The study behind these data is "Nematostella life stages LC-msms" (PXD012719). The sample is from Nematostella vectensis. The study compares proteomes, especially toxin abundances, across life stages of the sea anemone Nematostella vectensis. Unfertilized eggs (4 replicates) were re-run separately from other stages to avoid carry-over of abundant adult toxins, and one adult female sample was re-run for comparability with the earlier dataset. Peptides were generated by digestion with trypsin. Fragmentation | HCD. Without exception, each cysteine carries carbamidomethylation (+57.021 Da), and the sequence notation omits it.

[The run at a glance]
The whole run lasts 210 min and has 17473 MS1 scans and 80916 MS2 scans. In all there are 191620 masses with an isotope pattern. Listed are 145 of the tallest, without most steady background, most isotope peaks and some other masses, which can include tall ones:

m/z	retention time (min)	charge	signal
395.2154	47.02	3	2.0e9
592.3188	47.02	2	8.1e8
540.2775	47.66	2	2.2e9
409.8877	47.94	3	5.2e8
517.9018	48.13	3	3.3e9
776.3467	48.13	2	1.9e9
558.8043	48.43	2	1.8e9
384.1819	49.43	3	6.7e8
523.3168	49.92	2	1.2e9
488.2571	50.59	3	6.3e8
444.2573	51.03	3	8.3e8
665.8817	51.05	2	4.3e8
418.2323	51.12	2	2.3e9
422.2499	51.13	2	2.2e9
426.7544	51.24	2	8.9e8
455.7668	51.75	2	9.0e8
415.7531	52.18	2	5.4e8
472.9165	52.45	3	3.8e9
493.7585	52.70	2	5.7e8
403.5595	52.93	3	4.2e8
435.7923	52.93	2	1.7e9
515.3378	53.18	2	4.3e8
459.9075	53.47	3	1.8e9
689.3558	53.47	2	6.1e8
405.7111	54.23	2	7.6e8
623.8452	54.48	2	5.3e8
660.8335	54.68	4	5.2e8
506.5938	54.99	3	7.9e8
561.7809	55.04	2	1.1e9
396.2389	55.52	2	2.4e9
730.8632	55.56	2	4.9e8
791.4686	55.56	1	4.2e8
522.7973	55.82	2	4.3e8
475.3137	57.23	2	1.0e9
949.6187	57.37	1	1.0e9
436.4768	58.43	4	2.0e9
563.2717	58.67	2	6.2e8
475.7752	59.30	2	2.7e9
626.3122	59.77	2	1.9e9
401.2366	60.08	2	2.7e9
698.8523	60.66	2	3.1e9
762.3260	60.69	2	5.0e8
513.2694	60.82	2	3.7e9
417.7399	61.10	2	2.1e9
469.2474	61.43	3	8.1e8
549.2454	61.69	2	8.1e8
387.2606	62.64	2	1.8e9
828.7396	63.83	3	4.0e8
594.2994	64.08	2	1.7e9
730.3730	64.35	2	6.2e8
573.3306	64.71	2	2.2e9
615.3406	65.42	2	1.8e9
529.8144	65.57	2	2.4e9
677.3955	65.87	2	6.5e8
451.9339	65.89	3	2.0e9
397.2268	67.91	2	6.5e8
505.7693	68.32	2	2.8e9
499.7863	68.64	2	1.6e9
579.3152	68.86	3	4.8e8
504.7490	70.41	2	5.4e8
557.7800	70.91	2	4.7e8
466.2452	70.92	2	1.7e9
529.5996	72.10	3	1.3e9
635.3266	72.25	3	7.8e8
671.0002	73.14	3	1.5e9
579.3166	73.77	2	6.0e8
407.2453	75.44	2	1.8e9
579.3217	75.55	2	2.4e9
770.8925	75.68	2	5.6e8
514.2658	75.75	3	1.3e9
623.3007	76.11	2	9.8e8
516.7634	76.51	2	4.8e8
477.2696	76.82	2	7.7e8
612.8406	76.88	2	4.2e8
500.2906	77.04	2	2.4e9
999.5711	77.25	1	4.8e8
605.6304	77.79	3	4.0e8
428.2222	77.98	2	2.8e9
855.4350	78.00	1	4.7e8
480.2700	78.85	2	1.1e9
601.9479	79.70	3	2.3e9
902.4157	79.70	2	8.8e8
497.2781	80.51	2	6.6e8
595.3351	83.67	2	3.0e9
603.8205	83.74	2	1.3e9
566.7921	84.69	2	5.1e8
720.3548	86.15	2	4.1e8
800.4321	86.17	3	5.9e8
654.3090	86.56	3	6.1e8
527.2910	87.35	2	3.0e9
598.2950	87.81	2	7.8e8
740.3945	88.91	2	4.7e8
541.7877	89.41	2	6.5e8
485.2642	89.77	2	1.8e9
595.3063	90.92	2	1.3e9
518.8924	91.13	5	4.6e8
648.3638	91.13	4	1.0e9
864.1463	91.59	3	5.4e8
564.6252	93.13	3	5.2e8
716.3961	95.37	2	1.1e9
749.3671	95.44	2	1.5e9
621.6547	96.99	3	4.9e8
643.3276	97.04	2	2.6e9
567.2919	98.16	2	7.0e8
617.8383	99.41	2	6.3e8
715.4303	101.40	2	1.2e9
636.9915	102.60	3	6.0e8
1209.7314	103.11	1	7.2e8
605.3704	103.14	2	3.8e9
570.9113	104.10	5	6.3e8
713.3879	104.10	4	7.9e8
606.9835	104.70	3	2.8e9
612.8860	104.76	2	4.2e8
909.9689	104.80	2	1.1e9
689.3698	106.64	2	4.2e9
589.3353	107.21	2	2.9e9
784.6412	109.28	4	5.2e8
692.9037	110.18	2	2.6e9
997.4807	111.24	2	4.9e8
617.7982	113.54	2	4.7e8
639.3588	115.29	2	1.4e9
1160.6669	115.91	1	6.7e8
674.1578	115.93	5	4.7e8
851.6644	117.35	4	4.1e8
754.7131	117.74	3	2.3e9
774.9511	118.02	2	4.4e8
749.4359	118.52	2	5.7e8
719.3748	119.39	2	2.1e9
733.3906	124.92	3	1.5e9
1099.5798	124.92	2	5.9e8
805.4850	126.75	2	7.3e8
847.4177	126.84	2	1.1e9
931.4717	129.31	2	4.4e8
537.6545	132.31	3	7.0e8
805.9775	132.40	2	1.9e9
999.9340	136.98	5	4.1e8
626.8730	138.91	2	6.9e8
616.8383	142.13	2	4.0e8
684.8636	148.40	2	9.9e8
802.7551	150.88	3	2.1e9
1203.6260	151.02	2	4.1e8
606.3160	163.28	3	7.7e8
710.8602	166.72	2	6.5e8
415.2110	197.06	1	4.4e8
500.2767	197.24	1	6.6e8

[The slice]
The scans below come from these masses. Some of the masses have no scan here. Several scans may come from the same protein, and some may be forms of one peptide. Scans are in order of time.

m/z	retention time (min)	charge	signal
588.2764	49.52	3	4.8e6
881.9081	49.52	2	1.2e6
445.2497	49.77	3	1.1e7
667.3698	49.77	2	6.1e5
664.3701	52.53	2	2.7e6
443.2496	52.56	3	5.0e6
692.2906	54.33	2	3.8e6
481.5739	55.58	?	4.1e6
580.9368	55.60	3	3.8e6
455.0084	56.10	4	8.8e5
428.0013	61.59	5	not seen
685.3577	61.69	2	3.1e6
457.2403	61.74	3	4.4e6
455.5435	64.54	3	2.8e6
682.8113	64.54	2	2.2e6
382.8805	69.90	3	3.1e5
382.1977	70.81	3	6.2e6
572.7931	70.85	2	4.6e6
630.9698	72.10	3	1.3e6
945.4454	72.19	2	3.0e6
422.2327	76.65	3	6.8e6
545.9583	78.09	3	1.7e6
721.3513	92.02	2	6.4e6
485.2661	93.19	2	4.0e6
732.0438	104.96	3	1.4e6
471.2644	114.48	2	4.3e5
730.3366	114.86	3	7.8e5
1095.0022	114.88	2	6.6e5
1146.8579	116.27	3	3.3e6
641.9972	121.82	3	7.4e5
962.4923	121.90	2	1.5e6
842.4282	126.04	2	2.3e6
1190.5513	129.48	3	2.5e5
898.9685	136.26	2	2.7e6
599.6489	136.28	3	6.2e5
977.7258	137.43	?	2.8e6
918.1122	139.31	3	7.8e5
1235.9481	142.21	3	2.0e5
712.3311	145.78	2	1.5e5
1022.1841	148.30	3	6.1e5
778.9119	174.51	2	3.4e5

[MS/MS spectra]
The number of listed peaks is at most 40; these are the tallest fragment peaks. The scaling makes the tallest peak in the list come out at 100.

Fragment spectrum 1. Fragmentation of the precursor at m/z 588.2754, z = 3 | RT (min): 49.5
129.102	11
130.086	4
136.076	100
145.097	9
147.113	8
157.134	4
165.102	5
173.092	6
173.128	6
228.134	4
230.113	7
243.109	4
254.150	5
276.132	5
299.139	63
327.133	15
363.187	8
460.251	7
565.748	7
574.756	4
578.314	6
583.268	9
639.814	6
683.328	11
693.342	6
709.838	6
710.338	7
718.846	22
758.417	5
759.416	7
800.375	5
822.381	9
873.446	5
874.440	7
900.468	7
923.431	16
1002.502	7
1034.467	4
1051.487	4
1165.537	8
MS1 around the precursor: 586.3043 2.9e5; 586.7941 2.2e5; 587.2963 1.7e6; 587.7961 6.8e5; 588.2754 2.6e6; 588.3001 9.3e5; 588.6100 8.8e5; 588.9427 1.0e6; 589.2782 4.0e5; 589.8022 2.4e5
Ion assignments: 147.113: y1 +K, 363.187: y3 +SE, 578.314: y5 +SK, 693.342: y6 +D, 822.381: y7 +E, 923.431: y8 +T, 1051.487: y9 +Q, 1165.537: y10 +N, 583.268: y10^2, 639.814: y11^2 +L, 683.328: y12^2 +S, 718.846: y13^2 +A, 800.375: y14^2 +Y, 327.133: b2 +YY, 129.102: y1-H2O, 130.086: y1-NH3, 173.092: y3-H2O^2, 1034.467: y9-NH3, 574.756: y10-NH3^2, 709.838: y13-H2O^2, 710.338: y13-NH3^2, 299.139: a2, 228.134: int(LN), 230.113: int(QT), 243.109: int(NQ), 136.076: Y immonium
Leading candidate: YYASLNQTEDSKSEK - very strong, 99%
Protein: C2 domain-containing protein (NEMVEDRAFT_v1g98802, A7RZG6)

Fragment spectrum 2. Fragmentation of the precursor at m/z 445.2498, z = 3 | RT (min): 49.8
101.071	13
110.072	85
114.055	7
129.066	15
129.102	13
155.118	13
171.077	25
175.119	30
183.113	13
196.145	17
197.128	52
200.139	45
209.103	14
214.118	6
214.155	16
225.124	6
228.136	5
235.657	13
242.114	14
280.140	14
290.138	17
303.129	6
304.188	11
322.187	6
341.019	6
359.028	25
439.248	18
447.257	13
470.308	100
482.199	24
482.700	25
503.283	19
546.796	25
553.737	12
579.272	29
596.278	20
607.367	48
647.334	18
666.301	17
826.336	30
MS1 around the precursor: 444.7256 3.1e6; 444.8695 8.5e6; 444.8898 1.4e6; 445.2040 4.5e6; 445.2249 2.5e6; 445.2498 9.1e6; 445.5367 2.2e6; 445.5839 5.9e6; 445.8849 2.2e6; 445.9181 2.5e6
Ion assignments: 175.119: y1 +R, 470.308: y4 +PVV, 235.657: y4^2, 607.367: y5 +H, 304.188: y5^2, 503.283: y9^2, 546.796: y10^2 +S, 225.124: b2-NH3, 596.278: b6-H2O, 101.071: a1, 214.155: a2, 439.248: precursor-H2O^3, 197.128: int(PV), 200.139: int(NI-CO), 228.136: int(NI), 110.072: H immonium
Leading candidate: QLSGNNIHPVVR - strong, 90%
Protein: C2 domain-containing protein (NEMVEDRAFT_v1g98802, A7RZG6)

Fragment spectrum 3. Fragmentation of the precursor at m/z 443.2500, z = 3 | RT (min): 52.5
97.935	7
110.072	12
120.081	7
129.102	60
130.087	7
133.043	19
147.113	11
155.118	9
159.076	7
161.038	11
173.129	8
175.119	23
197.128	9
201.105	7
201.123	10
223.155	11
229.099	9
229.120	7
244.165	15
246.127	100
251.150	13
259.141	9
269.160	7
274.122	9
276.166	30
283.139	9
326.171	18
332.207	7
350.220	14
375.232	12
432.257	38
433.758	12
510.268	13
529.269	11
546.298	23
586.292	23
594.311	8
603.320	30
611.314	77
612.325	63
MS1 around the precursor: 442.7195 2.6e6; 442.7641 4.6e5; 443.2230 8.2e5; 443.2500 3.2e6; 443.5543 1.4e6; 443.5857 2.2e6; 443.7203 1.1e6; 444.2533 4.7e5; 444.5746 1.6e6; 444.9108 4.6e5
Ion assignments: 175.119: y1 +R, 276.166: y2 +T, 375.232: y3 +V, 432.257: y4 +G, 546.298: y5 +N, 603.320: y6 +G, 159.076: b2 +GT, 259.141: y2-NH3, 529.269: y5-NH3, 586.292: y6-NH3, 269.160: b3-H2O, 326.171: int(PLD)
Leading candidate: GTKPLDLGNGVTR - very strong, 99%
Protein: Fumarylacetoacetase (NEMVEDRAFT_v1g241460, A7RY01)

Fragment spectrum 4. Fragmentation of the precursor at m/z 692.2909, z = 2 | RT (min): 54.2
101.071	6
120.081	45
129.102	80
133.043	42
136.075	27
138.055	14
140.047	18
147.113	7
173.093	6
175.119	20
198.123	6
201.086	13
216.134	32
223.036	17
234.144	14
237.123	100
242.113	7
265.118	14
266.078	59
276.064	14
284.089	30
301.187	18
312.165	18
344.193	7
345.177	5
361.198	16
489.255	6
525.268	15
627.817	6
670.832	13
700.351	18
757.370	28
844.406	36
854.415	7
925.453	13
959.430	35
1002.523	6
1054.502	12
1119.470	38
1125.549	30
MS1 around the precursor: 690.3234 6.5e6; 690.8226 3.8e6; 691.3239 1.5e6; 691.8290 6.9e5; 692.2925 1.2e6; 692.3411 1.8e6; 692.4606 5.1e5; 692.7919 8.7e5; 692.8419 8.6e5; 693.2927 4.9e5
Ion assignments: 175.119: y1 +R, 361.198: y2 +W, 489.255: y3 +Q, 700.351: y5 +PN, 757.370: y6 +G, 844.406: y7 +S, 959.430: y8 +D, 1119.470: y9 +C, 265.118: b2 +TY, 237.123: a2, 242.113: int(SGP), 101.071: Q immonium, 133.043: C(cam) immonium, 136.075: Y immonium
Leading candidate: TYCDSGPNQWR - very strong, 99%
Protein: C2 domain-containing protein (NEMVEDRAFT_v1g98802, A7RZG6)

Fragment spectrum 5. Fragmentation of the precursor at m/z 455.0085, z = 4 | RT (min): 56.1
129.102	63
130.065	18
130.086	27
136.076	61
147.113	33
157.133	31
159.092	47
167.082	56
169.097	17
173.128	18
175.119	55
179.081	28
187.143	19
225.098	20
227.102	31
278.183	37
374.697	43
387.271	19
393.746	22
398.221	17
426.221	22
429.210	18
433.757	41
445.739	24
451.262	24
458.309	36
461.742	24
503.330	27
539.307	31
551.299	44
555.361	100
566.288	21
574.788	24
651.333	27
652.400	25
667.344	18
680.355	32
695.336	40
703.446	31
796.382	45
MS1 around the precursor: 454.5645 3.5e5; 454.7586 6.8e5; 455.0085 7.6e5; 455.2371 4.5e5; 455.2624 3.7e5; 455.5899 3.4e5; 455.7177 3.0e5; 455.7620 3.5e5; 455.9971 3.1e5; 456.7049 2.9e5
Ion assignments: 175.119: y1 +R, 387.271: y3 +LV, 458.309: y4 +A, 555.361: y5 +P, 278.183: y5^2, 429.210: b4, 461.742: b8^2, 574.788: b10^2 +PE, 169.097: b2-NH3
Leading candidate: KGQDLKDHPEIPALVR with an M+1 precursor - strong, 90%
Protein: C2 domain-containing protein (NEMVEDRAFT_v1g98802, A7RZG6)

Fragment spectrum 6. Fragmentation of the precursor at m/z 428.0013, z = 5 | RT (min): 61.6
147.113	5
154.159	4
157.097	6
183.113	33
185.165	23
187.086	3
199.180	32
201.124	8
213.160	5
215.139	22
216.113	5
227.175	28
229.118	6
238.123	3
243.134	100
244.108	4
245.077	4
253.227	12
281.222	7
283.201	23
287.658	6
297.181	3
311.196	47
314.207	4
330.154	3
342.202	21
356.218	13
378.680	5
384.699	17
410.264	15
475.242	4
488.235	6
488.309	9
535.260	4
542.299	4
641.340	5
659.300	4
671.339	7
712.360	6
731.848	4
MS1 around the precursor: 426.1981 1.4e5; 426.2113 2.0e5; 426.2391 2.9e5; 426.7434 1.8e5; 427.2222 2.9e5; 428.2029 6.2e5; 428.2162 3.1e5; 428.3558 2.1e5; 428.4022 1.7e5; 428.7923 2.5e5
Ion assignments: 475.242: y3 +HYR, 238.123: y3^2, 287.658: y4^2 +V, 731.848: y12^2, 488.235: y12^3, 244.108: b2 +GW, 216.113: a2
Leading candidate: GWLEGMGDDKEKTDVHYR - weak, 60%; something else - weak, 40%
Protein: C2 domain-containing protein (NEMVEDRAFT_v1g98802, A7RZG6), if the peptide is right

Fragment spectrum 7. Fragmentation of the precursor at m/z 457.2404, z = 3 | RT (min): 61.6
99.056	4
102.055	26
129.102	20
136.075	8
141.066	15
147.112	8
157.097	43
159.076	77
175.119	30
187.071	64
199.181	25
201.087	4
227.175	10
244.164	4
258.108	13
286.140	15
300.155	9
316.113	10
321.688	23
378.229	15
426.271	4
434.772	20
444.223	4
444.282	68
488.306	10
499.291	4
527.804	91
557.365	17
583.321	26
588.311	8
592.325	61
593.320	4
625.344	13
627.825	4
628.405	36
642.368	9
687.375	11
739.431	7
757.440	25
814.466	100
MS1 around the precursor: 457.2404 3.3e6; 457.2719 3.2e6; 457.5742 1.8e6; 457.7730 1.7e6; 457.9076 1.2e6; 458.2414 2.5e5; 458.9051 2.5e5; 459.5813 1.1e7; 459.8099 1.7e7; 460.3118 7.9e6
Ion assignments: 175.119: y1 +R, 642.368: y5, 321.688: y5^2, 378.229: y6^2 +L, 434.772: y7^2 +I, 499.291: y8^2 +E, 527.804: y9^2 +G, 592.325: y10^2 +E, 187.071: b2 +DA, 316.113: b3 +E, 625.344: y5-NH3, 583.321: y10-H2O^2, 159.076: a2, 199.181: int(IL-CO), 201.087: int(AE), 227.175: int(IL), 258.108: int(AEG), 300.155: int(GEI), 102.055: E immonium
Leading candidate: DAEGEILPVRDR - very strong, 99%
Protein: C2 domain-containing protein (NEMVEDRAFT_v1g98802, A7RZG6)
Probable co-eluting peptide: VGEALPSIK, 2+, precursor 457.27. Ions: 147.112: y1, 157.097: b2, 286.140: b3, 444.282: y4, 557.365: y5, 628.405: y6, 757.440: y7, 814.466: y8

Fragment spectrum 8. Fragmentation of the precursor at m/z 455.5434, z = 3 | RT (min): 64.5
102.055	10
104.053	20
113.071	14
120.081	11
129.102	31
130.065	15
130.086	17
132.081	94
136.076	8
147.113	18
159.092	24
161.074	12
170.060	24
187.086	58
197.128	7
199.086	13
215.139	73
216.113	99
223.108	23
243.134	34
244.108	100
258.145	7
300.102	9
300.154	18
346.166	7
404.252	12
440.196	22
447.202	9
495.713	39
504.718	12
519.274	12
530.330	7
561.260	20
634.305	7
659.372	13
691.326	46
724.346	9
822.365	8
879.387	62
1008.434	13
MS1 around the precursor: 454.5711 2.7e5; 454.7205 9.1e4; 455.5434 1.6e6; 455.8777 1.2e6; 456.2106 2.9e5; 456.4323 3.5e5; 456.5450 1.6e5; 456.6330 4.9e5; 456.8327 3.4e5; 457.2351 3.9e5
Ion assignments: 147.113: y1 +K, 404.252: y3 +KE, 519.274: y4 +D, 634.305: y5 +D, 691.326: y6 +G, 346.166: y6^2, 822.365: y7 +M, 879.387: y8 +G, 440.196: y8^2, 1008.434: y9 +E, 504.718: y9^2, 561.260: y10^2 +L, 244.108: b2 +GW, 129.102: y1-H2O, 130.086: y1-NH3, 258.145: y2-H2O, 495.713: y9-H2O^2, 216.113: a2, 215.139: int(LE-CO), 243.134: int(LE), 300.154: int(LEG), 102.055: E immonium, 104.053: M immonium, 159.092: W immonium
Leading candidate: GWLEGMGDDKEK - very strong, 99%
Protein: C2 domain-containing protein (NEMVEDRAFT_v1g98802, A7RZG6)

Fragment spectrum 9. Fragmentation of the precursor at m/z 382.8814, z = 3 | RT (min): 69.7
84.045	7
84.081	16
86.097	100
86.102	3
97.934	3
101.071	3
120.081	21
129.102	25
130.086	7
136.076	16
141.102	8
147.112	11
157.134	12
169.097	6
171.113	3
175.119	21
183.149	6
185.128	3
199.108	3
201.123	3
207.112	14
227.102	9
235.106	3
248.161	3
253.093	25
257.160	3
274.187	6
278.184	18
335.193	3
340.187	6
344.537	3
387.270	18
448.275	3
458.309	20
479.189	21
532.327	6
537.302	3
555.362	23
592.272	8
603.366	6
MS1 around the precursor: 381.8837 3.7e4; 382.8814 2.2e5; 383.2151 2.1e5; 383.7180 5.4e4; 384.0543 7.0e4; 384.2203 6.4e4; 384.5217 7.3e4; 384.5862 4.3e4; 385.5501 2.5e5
Ion assignments: 175.119: y1 +R, 274.187: y2 +V, 387.270: y3 +L, 458.309: y4 +A, 555.362: y5 +P, 278.184: y5^2, 344.537: y9^3, 253.093: b2 +DH, 479.189: b4 +PE, 592.272: b5 +I, 257.160: y2-NH3, 141.102: int(PA-CO), 157.134: int(AL-CO), 169.097: int(PA), 185.128: int(AL), 199.108: int(PE-CO), 227.102: int(PE), 340.187: int(PEI), 84.045: E-H2O immonium, 86.097: L/I immonium
Leading candidate: DHPEIPALVR - very strong, 99%
Protein: C2 domain-containing protein (NEMVEDRAFT_v1g98802, A7RZG6)

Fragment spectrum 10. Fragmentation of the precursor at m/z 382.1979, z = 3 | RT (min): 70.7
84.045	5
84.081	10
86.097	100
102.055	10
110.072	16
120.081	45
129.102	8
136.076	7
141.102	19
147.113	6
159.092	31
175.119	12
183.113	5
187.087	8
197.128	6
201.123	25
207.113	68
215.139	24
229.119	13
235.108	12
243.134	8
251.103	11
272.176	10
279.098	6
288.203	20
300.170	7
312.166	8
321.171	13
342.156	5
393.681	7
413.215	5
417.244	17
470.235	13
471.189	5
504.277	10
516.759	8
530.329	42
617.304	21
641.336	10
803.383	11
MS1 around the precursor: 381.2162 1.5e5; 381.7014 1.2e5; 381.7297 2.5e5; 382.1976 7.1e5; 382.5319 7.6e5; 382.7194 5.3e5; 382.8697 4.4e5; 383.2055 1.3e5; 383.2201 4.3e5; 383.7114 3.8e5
Ion assignments: 147.113: y1 +K, 413.215: y3 +HE, 207.113: y3^2, 470.235: y4 +G, 617.304: y5 +F, 803.383: y6 +W, 229.119: b2 +VE, 129.102: y1-H2O, 393.681: y6-NH3^2, 201.123: a2, 215.139: int(EL-CO), 243.134: int(EL), 272.176: int(LW-CO), 300.170: int(LW), 342.156: int(FGH), 84.045: E-H2O immonium, 84.081: K-NH3 immonium, 86.097: L/I immonium, 102.055: E immonium, 110.072: H immonium, 120.081: F immonium, 159.092: W immonium
Leading candidate: VELWFGHEK - very strong, 99%
Protein: C2 domain-containing protein (NEMVEDRAFT_v1g98802, A7RZG6)

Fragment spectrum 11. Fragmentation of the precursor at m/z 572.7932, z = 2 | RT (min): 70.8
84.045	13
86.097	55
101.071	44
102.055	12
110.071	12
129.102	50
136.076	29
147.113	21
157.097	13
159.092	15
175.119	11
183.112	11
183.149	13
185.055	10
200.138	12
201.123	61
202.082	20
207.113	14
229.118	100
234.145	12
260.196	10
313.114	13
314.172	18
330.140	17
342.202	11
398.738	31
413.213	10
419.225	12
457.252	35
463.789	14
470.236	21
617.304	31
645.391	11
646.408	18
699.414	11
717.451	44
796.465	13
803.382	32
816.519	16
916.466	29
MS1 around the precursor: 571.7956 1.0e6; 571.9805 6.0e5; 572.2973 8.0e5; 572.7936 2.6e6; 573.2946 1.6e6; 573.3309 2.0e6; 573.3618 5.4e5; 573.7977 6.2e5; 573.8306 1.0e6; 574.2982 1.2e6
The same neutral mass as scan 10, in a different charge state and at about the same time. Recurring here: that scan's b2, y1, y3, y4, y5 and y6.
Ion assignments: 147.113: y1 +K, 413.213: y3 +HE, 470.236: y4 +G, 617.304: y5 +F, 803.382: y6 +W, 916.466: y7 +L, 229.118: b2 +VE, 342.202: b3 +L, 129.102: y1-H2O, 201.123: a2, 84.045: E-H2O immonium, 86.097: L/I immonium, 102.055: E immonium, 110.071: H immonium, 159.092: W immonium
Leading candidate: VELWFGHEK - very strong, 99%
Protein: C2 domain-containing protein (NEMVEDRAFT_v1g98802, A7RZG6)

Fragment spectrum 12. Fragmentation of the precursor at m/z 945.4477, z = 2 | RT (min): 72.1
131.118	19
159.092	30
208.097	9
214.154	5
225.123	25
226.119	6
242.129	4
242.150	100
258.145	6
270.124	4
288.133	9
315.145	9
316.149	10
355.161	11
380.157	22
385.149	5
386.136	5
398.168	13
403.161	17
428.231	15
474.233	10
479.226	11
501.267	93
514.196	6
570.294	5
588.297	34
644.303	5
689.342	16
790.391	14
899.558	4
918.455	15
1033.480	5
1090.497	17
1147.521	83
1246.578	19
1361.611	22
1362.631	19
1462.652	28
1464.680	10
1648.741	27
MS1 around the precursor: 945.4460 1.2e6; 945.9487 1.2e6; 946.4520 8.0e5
Ion assignments: 501.267: y4, 588.297: y5 +S, 689.342: y6 +T, 790.391: y7 +T, 918.455: y8 +Q, 1033.480: y9 +D, 1090.497: y10 +G, 1147.521: y11 +G, 1246.578: y12 +V, 1361.611: y13 +D, 1462.652: y14 +T, 1648.741: y15 +W, 242.150: b2 +IQ, 428.231: b3 +W, 644.303: b5 +TD, 258.145: y2-H2O, 570.294: y5-H2O, 225.123: b2-NH3, 214.154: a2, 226.119: int(PQ), 270.124: int(WT-H2O), 288.133: int(WT), 315.145: int(QW), 316.149: int(TDV), 355.161: int(PQE), 385.149: int(WTD-H2O), 403.161: int(WTD), 159.092: W immonium
Leading candidate: IQWTDVGGDQTTSPQEK - very strong, 99%
Protein: C2 domain-containing protein (NEMVEDRAFT_v1g98802, A7RZG6)

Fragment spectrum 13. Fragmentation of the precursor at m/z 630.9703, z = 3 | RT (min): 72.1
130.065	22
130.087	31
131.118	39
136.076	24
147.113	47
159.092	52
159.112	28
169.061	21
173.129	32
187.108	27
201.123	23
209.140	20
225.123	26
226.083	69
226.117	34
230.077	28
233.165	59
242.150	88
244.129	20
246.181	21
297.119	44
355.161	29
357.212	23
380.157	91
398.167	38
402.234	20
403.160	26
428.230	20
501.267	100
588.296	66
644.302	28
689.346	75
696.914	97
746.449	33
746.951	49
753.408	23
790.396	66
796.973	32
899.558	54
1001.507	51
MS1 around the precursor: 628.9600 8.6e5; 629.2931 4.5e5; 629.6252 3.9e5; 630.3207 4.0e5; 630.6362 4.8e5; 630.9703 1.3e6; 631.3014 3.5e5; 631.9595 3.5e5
Ion assignments: 147.113: y1 +K, 501.267: y4 +PQE, 588.296: y5 +S, 689.346: y6 +T, 790.396: y7 +T, 242.150: b2 +IQ, 428.230: b3 +W, 644.302: b5 +TD, 130.087: y1-NH3, 225.123: b2-NH3, 230.077: int(GGD), 355.161: int(PQE), 403.160: int(WTD), 159.092: W immonium
Leading candidate: IQWTDVGGDQTTSPQEK with an M+1 precursor - very strong, 99%
Protein: C2 domain-containing protein (NEMVEDRAFT_v1g98802, A7RZG6)

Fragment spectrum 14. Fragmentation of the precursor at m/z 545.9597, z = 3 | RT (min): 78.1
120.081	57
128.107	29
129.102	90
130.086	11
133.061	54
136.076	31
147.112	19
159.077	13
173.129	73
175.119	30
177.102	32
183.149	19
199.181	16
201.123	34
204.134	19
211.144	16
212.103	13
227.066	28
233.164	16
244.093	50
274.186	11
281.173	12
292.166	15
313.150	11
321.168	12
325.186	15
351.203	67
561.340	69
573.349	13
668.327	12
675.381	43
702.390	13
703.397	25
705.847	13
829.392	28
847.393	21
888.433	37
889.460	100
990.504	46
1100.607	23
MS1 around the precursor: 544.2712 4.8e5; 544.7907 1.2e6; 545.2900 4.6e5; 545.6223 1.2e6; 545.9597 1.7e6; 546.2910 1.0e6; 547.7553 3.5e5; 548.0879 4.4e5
Ion assignments: 147.112: y1 +K, 204.134: y2 +G, 351.203: y3 +F, 561.340: y5 +PI, 281.173: y5^2, 675.381: y6 +N, 1100.607: y10, 244.093: b2 +DQ, 847.393: b7, 129.102: y1-H2O, 130.086: y1-NH3, 227.066: b2-NH3, 313.150: int(PNT), 325.186: int(LNP), 120.081: F immonium, 136.076: Y immonium
Leading candidate: DQYKPNTLNPIFGK with an M+1 precursor - very strong, 99%
Protein: C2 domain-containing protein (NEMVEDRAFT_v1g98802, A7RZG6)

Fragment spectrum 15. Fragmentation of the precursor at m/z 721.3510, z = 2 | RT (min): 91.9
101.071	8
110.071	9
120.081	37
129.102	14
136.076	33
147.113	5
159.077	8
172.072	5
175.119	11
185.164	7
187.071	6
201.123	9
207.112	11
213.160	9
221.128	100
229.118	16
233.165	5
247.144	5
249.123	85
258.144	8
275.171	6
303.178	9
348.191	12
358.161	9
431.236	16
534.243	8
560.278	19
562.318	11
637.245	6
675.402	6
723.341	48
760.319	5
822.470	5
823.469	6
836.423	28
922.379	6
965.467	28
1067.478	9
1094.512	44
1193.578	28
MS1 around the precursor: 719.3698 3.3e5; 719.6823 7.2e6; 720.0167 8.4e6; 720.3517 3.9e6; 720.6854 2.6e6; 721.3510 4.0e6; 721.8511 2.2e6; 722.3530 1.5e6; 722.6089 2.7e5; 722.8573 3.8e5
Ion assignments: 175.119: y1 +R, 303.178: y3 +GA, 431.236: y4 +Q, 560.278: y5 +E, 723.341: y6 +Y, 836.423: y7 +L, 965.467: y8 +E, 1094.512: y9 +E, 1193.578: y10 +V, 249.123: b2 +TF, 348.191: b3 +V, 221.128: a2, 201.123: int(VE-CO), 229.118: int(VE), 247.144: int(FV), 358.161: int(VEE), 101.071: Q immonium, 120.081: F immonium, 136.076: Y immonium
Leading candidate: TFVEELYEQGAR - very strong, 99%
Protein: C2 domain-containing protein (NEMVEDRAFT_v1g98802, A7RZG6)

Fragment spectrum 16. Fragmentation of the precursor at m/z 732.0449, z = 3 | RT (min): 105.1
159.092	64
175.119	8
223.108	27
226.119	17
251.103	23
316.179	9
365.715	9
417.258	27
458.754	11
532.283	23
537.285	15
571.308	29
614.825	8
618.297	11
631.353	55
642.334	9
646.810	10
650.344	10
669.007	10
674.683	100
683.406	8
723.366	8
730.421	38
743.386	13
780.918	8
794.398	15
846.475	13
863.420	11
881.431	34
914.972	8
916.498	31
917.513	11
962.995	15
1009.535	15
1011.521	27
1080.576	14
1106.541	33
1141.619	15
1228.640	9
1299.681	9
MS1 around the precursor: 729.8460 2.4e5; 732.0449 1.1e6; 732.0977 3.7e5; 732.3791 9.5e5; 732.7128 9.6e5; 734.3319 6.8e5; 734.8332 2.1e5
Ion assignments: 175.119: y1 +R, 417.258: y3 +KN, 532.283: y4 +D, 631.353: y5 +V, 316.179: y5^2, 730.421: y6 +V, 365.715: y6^2, 916.498: y7 +W, 458.754: y7^2, 1141.619: y9 +PQ, 571.308: y9^2, 1228.640: y10 +S, 614.825: y10^2, 1299.681: y11 +A, 650.344: y11^2, 743.386: y12^2 +W, 962.995: y16^2, 642.334: y16^3, 1011.521: y17^2 +P, 674.683: y17^3, 226.119: int(PQ), 537.285: int(PPGWV), 723.366: int(PPGWVW), 159.092: W immonium
Leading candidate: ATPPGWVWASPQWVVDKNR - very strong, 99%
Protein: C2 domain-containing protein (NEMVEDRAFT_v1g98802, A7RZG6)

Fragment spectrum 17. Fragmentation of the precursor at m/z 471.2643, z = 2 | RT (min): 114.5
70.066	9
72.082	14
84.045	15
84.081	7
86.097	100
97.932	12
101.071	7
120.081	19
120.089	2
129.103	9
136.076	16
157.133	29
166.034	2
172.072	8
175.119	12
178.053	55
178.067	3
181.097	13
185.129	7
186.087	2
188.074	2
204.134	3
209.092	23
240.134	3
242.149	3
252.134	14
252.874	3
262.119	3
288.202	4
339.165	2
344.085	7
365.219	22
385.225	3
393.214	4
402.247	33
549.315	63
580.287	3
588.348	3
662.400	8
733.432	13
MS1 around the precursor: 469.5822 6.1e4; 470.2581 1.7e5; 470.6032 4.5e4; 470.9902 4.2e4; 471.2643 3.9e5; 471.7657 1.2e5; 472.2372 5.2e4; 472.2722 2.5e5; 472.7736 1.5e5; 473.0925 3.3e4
Ion assignments: 175.119: y1 +R, 288.202: y2 +L, 402.247: y3 +N, 549.315: y4 +F, 662.400: y5 +L, 733.432: y6 +A, 209.092: b2 +(pyro)-QP, 393.214: b4 +AL, 262.119: b3-H2O, 84.045: a1, 181.097: a2, 252.134: a3, 365.219: a4, 157.133: int(AL-CO), 185.129: int(AL), 70.066: P immonium, 86.097: L/I immonium, 101.071: Q immonium, 120.081: F immonium
Leading candidate: (pyro)-QPALFNLR - very strong, 99%
Protein: C2 domain-containing protein (NEMVEDRAFT_v1g98802, A7RZG6)

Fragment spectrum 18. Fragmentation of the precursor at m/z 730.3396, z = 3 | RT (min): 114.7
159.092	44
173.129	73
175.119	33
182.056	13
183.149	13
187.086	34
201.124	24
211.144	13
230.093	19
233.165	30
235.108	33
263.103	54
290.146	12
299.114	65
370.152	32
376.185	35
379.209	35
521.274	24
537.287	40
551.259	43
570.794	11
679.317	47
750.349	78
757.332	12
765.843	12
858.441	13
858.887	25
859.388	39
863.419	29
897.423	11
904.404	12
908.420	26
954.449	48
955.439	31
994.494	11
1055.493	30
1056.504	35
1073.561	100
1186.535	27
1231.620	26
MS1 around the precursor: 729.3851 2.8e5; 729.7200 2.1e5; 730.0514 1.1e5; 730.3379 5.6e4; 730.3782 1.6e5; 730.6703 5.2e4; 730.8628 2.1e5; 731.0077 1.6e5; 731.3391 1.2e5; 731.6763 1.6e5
Ion assignments: 175.119: y1 +R, 379.209: y3 +GF, 551.259: y5 +GD, 679.317: y6 +Q, 750.349: y7 +A, 897.423: y8 +F, 954.449: y9 +G, 1055.493: y10 +T, 1186.535: y11 +M, 904.404: b8, 233.165: a2, 1056.504: y10 M+1
Leading candidate: FLQDGDEVVMTGFAQGDGFR - very strong, 99%
Protein: Fumarylacetoacetase (NEMVEDRAFT_v1g241460, A7RY01)

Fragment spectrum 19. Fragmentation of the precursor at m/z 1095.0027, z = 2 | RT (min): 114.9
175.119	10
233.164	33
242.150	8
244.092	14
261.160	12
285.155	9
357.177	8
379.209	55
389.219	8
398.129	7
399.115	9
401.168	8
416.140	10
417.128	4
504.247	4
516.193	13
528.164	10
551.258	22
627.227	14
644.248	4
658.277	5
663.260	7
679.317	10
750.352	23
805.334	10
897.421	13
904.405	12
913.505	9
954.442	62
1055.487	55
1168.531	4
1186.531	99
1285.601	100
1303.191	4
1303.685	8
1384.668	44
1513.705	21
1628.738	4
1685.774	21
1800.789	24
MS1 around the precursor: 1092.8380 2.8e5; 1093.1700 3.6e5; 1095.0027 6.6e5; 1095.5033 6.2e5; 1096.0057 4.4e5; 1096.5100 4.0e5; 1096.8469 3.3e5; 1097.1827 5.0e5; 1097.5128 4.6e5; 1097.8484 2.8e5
The same neutral mass as scan 18, at another charge and at about the same time. Shared peaks include that scan's y3, y5, y6, y7, y8, y9, y10 and y11.
Ion assignments: 175.119: y1 +R, 379.209: y3 +GF, 551.258: y5 +GD, 679.317: y6 +Q, 750.352: y7 +A, 897.421: y8 +F, 954.442: y9 +G, 1055.487: y10 +T, 1186.531: y11 +M, 1285.601: y12 +V, 1384.668: y13 +V, 1513.705: y14 +E, 1628.738: y15 +D, 1800.789: y17 +DG, 261.160: b2 +FL, 389.219: b3 +Q, 504.247: b4 +D, 805.334: b7 +GDE, 904.405: b8 +V, 1168.531: y11-H2O, 658.277: b6-H2O, 233.164: a2, 242.150: int(LQ), 244.092: int(QD), 357.177: int(LQD), 401.168: int(GDEV), 416.140: int(QDGD), 417.128: int(DGDE)
Leading candidate: FLQDGDEVVMTGFAQGDGFR - very strong, 99%
Protein: Fumarylacetoacetase (NEMVEDRAFT_v1g241460, A7RY01)

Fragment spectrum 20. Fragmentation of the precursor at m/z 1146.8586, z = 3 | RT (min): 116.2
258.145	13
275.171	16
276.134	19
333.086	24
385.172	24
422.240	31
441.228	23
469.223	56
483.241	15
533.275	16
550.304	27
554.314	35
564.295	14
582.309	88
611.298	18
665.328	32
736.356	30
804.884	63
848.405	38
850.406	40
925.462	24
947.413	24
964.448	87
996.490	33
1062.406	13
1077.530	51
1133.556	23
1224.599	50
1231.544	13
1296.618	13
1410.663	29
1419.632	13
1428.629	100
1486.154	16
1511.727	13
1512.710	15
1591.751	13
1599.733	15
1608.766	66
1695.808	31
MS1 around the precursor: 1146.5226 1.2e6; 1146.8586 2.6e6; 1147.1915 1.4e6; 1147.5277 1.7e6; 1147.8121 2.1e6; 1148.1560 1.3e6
Ion assignments: 611.298: y5, 925.462: y8 +TNV, 996.490: y9 +A, 1133.556: y10 +H, 1296.618: y11 +Y, 1512.710: y13 +SE, 1599.733: y14 +S, 1428.629: y25^2, 469.223: b4, 582.309: b5 +L, 1419.632: y25-H2O^2, 564.295: b5-H2O, 441.228: a4, 554.314: a5, 258.145: int(VGT), 483.241: int(TMHL)
Leading candidate: VTMHLPANIGDYTDFYSSEYHATNVGTMFR with an M+1 precursor - strong, 90%
Protein: Fumarylacetoacetase (NEMVEDRAFT_v1g241460, A7RY01)

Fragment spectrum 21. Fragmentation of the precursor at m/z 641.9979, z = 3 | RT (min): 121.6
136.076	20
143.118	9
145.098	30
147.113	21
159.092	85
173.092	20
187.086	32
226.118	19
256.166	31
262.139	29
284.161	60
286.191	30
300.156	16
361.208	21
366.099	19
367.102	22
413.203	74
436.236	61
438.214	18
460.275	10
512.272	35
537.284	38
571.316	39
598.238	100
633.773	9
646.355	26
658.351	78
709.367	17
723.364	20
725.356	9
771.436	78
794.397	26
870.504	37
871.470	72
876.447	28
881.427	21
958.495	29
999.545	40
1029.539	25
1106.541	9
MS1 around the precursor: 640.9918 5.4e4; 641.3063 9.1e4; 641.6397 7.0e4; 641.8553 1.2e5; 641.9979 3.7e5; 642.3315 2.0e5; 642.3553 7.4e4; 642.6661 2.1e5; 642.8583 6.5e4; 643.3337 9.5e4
Relative to scan 16, the neutral mass is about 270.14 Da lighter. Shifted by that mass: scan 16's y3 to 147.113 (y1 here), y4 to 262.139 (y2 here), y5 to 361.208 (y3 here), y6 to 460.275 (y4 here), y7 to 646.355 (y5 here).
Ion assignments: 147.113: y1 +K, 262.139: y2 +D, 361.208: y3 +V, 460.275: y4 +V, 646.355: y5 +W, 871.470: y7 +PQ, 436.236: y7^2, 958.495: y8 +S, 1029.539: y9 +A, 876.447: y15^2, 173.092: b2 +AT, 709.367: b7, 145.098: a2, 438.214: int(PPGW), 537.284: int(PPGWV), 723.364: int(PPGWVW), 725.356: int(PQWVVD), 159.092: W immonium
Leading candidate: ATPPGWVWASPQWVVDK - very strong, 99%
Protein: C2 domain-containing protein (NEMVEDRAFT_v1g98802, A7RZG6)

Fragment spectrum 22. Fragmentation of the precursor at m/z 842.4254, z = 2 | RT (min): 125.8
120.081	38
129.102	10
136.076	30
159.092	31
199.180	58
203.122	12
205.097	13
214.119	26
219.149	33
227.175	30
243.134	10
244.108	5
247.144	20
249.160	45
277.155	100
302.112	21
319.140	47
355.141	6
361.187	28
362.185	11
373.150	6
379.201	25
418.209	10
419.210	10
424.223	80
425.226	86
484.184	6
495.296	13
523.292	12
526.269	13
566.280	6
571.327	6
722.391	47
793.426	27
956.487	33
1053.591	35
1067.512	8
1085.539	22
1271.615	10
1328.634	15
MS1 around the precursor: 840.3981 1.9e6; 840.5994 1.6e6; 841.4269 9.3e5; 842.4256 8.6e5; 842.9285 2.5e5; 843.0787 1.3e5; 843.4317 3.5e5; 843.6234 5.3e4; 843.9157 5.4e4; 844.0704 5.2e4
Ion assignments: 379.201: y3 +TMK, 526.269: y4 +F, 722.391: y6 +PV, 793.426: y7 +A, 956.487: y8 +Y, 1085.539: y9 +E, 1271.615: y10 +W, 1328.634: y11 +G, 227.175: b2 +LL, 129.102: y1-H2O, 361.187: y3-H2O, 199.180: a2, 355.141: int(EGW-H2O), 373.150: int(EGW), 120.081: F immonium, 136.076: Y immonium, 159.092: W immonium
Leading candidate: LLEGWEYAPVFTMK - very strong, 99%
Protein: C2 domain-containing protein (NEMVEDRAFT_v1g98802, A7RZG6)

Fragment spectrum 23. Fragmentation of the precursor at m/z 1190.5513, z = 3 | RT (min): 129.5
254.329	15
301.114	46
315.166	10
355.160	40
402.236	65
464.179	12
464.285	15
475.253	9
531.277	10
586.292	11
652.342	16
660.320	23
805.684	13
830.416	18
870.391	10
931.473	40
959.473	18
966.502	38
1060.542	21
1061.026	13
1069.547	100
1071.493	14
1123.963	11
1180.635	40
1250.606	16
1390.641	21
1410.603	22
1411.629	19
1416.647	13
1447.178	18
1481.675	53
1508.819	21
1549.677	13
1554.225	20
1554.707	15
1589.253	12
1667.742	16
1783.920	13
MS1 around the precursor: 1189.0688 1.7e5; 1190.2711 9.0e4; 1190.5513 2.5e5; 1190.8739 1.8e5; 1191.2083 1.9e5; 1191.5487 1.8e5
Ion assignments: 402.236: y4, 531.277: y5 +E, 660.320: y6 +E, 830.416: y8 +GI, 959.473: y9 +E, 1250.606: y11 +YQ, 1410.603: y12 +C, 1481.675: y13 +A, 1667.742: y14 +W, 301.114: b3 +NGE, 464.179: b4 +Y, 1071.493: b18-H2O^2, 475.253: int(VDLF)
Leading candidate: NGEYVDLFQQHSIQGWWACYQEGIEEPTGK - strong, 90%
Protein: C2 domain-containing protein (NEMVEDRAFT_v1g98802, A7RZG6)

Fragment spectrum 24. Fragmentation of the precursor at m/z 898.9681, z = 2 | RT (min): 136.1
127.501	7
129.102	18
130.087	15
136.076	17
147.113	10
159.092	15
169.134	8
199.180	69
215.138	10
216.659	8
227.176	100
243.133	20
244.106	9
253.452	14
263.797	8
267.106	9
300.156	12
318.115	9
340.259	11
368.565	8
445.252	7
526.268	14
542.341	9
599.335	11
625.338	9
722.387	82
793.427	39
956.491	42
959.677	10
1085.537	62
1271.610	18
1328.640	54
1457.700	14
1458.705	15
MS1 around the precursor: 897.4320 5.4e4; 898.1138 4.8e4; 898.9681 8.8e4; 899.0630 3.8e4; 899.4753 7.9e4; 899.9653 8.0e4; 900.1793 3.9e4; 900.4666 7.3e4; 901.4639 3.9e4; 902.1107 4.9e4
Relative to scan 22, the neutral mass is about 113.09 Da heavier. Recurring here: that scan's b2, y4, y6, y7, y8, y9, y10 and y11.
Ion assignments: 147.113: y1 +K, 526.268: y4 +FTM, 625.338: y5 +V, 722.387: y6 +P, 793.427: y7 +A, 956.491: y8 +Y, 1085.537: y9 +E, 1271.610: y10 +W, 1328.640: y11 +G, 1457.700: y12 +E, 227.176: b2 +LL, 340.259: b3 +L, 129.102: y1-H2O, 130.087: y1-NH3, 199.180: a2, 215.138: int(LE-CO), 243.133: int(LE), 244.106: int(GW), 300.156: int(LEG), 136.076: Y immonium, 159.092: W immonium, 1458.705: y12 M+1
Leading candidate: LLLEGWEYAPVFTMK - very strong, 99%
Protein: C2 domain-containing protein (NEMVEDRAFT_v1g98802, A7RZG6)

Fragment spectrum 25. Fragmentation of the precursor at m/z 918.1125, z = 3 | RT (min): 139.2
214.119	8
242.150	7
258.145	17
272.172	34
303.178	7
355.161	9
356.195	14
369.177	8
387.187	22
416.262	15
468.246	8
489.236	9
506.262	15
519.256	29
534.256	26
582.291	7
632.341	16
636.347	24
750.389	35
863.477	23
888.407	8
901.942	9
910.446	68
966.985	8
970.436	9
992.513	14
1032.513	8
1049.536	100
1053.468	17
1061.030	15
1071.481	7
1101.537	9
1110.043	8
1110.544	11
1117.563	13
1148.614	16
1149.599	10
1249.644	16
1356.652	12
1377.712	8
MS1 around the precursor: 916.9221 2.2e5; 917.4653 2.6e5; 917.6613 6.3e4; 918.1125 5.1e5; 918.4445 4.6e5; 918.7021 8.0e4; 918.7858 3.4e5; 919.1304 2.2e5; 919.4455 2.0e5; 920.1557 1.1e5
Ion assignments: 303.178: y2 +QR, 416.262: y3 +L, 636.347: y5 +GY, 750.389: y6 +N, 863.477: y7 +L, 992.513: y8 +E, 1049.536: y9 +G, 1148.614: y10 +V, 1249.644: y11 +T, 1377.712: y12 +Q, 1110.043: y20^2, 387.187: b4, 534.256: b5 +F, 888.407: b9, 1032.513: y9-NH3, 1101.537: y20-NH3^2, 369.177: b4-H2O, 506.262: a5, 242.150: int(LQ), 258.145: int(TVG), 355.161: int(PGAE), 468.246: int(PGAEI), 582.291: int(PGAEIN), 1110.544: y20^2 M+1
Leading candidate: SALDFPGAEINMEQTVGELNGYLQR - very strong, 99%
Protein: C2 domain-containing protein (NEMVEDRAFT_v1g98802, A7RZG6)

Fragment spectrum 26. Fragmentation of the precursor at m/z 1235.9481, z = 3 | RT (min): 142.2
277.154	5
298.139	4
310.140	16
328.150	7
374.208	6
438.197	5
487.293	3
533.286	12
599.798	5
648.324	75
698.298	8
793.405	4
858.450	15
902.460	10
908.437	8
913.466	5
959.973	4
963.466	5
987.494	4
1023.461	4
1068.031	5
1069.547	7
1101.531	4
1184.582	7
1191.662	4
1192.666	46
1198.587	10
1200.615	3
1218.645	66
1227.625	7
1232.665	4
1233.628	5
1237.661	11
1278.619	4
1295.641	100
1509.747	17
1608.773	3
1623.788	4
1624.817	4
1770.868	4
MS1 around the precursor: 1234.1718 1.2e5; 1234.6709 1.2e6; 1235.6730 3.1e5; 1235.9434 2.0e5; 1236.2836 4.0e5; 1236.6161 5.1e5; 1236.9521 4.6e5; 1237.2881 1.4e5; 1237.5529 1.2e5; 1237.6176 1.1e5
Ion assignments: 533.286: y4, 858.450: y7 +PID, 987.494: y8 +E, 1101.531: y9 +N, 1198.587: y10 +P, 599.798: y10^2, 1295.641: y11 +P, 1770.868: y15, 277.154: b2 +IY, 374.208: b3 +P, 487.293: b4 +L, 913.466: b8, 1069.547: b10 +GV, 1184.582: b11 +D, 1509.747: b14 +PDL, 1278.619: y11-NH3, 298.139: int(PEA), 310.140: int(PET-H2O), 328.150: int(PET), 438.197: int(PPNE)
Leading candidate: IYPLPEAEGVDPDLPETVFTNLPPNEPIDCVVR - very strong, 99%
Protein: C2 domain-containing protein (NEMVEDRAFT_v1g98802, A7RZG6)

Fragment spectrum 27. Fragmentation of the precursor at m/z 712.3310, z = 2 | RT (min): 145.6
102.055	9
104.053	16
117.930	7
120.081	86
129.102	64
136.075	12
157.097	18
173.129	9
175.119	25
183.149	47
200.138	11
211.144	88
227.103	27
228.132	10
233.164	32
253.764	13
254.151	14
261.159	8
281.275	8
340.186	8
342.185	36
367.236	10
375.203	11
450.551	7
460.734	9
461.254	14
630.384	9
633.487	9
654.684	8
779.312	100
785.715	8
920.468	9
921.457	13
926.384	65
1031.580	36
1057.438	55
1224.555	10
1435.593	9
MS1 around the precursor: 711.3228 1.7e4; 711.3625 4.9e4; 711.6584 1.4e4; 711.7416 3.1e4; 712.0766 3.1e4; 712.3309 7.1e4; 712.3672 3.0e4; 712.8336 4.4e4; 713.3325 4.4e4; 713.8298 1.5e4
Ion assignments: 175.119: y1 +R, 779.312: y6, 926.384: y7 +F, 1057.438: y8 +M, 157.097: b1 +(carb)-I, 254.151: b2 +P, 367.236: b3 +L, 129.102: a1, 183.149: int(PL-CO), 211.144: int(PL), 342.185: int(PLM), 102.055: E immonium, 104.053: M immonium, 120.081: F immonium
Leading candidate: (carb)-IPLMFPSMCER - strong, 85%; something else - very weak, 15%
Protein: C2 domain-containing protein (NEMVEDRAFT_v1g98802, A7RZG6)

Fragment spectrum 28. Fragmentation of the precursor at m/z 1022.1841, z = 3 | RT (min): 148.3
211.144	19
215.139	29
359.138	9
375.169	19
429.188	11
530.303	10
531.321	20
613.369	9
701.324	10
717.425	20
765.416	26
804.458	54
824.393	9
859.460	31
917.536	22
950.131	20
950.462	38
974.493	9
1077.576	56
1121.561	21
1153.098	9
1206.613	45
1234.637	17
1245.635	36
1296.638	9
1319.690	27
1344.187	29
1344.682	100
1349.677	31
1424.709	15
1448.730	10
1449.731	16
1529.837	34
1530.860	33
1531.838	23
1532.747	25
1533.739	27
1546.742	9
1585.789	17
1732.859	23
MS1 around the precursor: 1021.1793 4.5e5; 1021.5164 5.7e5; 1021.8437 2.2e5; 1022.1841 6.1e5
Ion assignments: 530.303: y4, 859.460: y7 +SLE, 974.493: y8 +D, 1121.561: y9 +F, 1234.637: y10 +L, 1349.677: y11 +D, 1448.730: y12 +V, 1585.789: y13 +H, 1732.859: y14 +F, 1344.187: y22^2, 215.139: b2 +TL, 375.169: b3 +C, 359.138: int(CPT), 1344.682: y22^2 M+1, 1449.731: y12 M+1
Leading candidate: TLCPTWDQTLIFHVDLFDSLENIQR with an M+3 precursor - strong, 85%; TLCPTWDQ(deam)TLIFHVDLFDSLENIQR with an M+2 precursor - very weak, 5%
The extra dalton could be deamidation or an isotope peak.
Protein: C2 domain-containing protein (NEMVEDRAFT_v1g98802, A7RZG6)

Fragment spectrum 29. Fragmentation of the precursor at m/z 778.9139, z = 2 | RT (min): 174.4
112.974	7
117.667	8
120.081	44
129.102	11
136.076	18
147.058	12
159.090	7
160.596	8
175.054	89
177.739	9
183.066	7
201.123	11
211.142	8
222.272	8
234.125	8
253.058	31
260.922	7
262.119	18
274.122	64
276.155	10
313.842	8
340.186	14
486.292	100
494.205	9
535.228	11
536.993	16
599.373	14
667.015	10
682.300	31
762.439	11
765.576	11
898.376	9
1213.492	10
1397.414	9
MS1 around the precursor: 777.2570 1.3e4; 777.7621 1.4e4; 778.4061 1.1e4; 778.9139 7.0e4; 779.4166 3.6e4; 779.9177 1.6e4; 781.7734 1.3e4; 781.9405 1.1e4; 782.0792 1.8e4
Ion assignments: 276.155: y2 +EK, 486.292: y4 +PI, 599.373: y5 +L, 762.439: y6 +Y, 175.054: b1 +(carb)-M, 274.122: b2 +V, 535.228: b4 +FN, 682.300: b5 +F, 129.102: y1-H2O, 147.058: a1, 211.142: int(LP), 234.125: int(FN-CO), 262.119: int(FN), 340.186: int(PIE), 120.081: F immonium, 136.076: Y immonium
Leading candidate: (carb)-MVFNFLYLPIEK - strong, 90%
Protein: C2 domain-containing protein (NEMVEDRAFT_v1g98802, A7RZG6)

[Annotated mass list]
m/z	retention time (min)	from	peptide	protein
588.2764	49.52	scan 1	YYASLNQTEDSKSEK	C2 domain-containing protein (A7RZG6)
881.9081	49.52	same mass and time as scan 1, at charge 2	YYASLNQTEDSKSEK	C2 domain-containing protein (A7RZG6)
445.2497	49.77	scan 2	QLSGNNIHPVVR	C2 domain-containing protein (A7RZG6)
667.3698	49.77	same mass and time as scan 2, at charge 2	QLSGNNIHPVVR	C2 domain-containing protein (A7RZG6)
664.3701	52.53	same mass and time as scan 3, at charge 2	GTKPLDLGNGVTR	Fumarylacetoacetase (A7RY01)
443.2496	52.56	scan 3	GTKPLDLGNGVTR	Fumarylacetoacetase (A7RY01)
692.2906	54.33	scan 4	TYCDSGPNQWR	C2 domain-containing protein (A7RZG6)
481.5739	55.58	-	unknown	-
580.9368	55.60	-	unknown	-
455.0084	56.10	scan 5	KGQDLKDHPEIPALVR with an M+1 precursor	C2 domain-containing protein (A7RZG6)
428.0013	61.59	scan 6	GWLEGMGDDKEKTDVHYR (uncertain)	C2 domain-containing protein (A7RZG6), if the peptide is right
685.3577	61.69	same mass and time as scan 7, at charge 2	DAEGEILPVRDR	C2 domain-containing protein (A7RZG6)
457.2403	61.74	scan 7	DAEGEILPVRDR	C2 domain-containing protein (A7RZG6)
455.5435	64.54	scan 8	GWLEGMGDDKEK	C2 domain-containing protein (A7RZG6)
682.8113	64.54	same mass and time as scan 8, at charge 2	GWLEGMGDDKEK	C2 domain-containing protein (A7RZG6)
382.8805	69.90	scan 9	DHPEIPALVR	C2 domain-containing protein (A7RZG6)
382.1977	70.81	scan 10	VELWFGHEK	C2 domain-containing protein (A7RZG6)
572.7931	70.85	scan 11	VELWFGHEK	C2 domain-containing protein (A7RZG6)
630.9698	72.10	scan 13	IQWTDVGGDQTTSPQEK with an M+1 precursor	C2 domain-containing protein (A7RZG6)
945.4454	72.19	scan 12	IQWTDVGGDQTTSPQEK	C2 domain-containing protein (A7RZG6)
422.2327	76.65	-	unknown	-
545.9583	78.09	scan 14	DQYKPNTLNPIFGK with an M+1 precursor	C2 domain-containing protein (A7RZG6)
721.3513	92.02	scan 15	TFVEELYEQGAR	C2 domain-containing protein (A7RZG6)
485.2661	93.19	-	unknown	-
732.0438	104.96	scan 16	ATPPGWVWASPQWVVDKNR	C2 domain-containing protein (A7RZG6)
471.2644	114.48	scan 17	(pyro)-QPALFNLR	C2 domain-containing protein (A7RZG6)
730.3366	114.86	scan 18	FLQDGDEVVMTGFAQGDGFR	Fumarylacetoacetase (A7RY01)
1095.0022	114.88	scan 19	FLQDGDEVVMTGFAQGDGFR	Fumarylacetoacetase (A7RY01)
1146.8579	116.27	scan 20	VTMHLPANIGDYTDFYSSEYHATNVGTMFR with an M+1 precursor	Fumarylacetoacetase (A7RY01)
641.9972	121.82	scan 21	ATPPGWVWASPQWVVDK	C2 domain-containing protein (A7RZG6)
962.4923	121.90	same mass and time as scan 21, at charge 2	ATPPGWVWASPQWVVDK	C2 domain-containing protein (A7RZG6)
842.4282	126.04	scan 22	LLEGWEYAPVFTMK	C2 domain-containing protein (A7RZG6)
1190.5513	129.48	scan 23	NGEYVDLFQQHSIQGWWACYQEGIEEPTGK	C2 domain-containing protein (A7RZG6)
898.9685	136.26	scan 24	LLLEGWEYAPVFTMK	C2 domain-containing protein (A7RZG6)
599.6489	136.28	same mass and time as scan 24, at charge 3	LLLEGWEYAPVFTMK	C2 domain-containing protein (A7RZG6)
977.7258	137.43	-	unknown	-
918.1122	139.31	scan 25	SALDFPGAEINMEQTVGELNGYLQR	C2 domain-containing protein (A7RZG6)
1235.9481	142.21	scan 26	IYPLPEAEGVDPDLPETVFTNLPPNEPIDCVVR	C2 domain-containing protein (A7RZG6)
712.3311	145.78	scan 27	(carb)-IPLMFPSMCER	C2 domain-containing protein (A7RZG6)
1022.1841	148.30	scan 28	TLCPTWDQTLIFHVDLFDSLENIQR with an M+3 precursor	C2 domain-containing protein (A7RZG6)
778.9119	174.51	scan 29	(carb)-MVFNFLYLPIEK	C2 domain-containing protein (A7RZG6)

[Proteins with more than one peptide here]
- Scans 1, 2, 4, 5, 7, 8, 9, 10, 11, 12, 13, 14, 15, 16, 17, 21, 22, 23, 24, 25, 26, 27, 28 and 29: 22 peptides of C2 domain-containing protein (NEMVEDRAFT_v1g98802, A7RZG6). These scans cover residues 22-33, 164-171, 236-246, 542-566, 629-653, 739-750, 762-797, 850-864, 974-998, 1100-1111, 1257-1271, 1331-1363, 1398-1411, 1465-1475, 1630-1641, 1659-1670 and 1739-1768 of its 1854 residues. Scan 6 may belong here too.
- Scans 3, 18, 19 and 20: 3 peptides of Fumarylacetoacetase (NEMVEDRAFT_v1g241460, A7RY01). These scans cover residues 113-142, 369-381 and 383-402 of its 418 residues.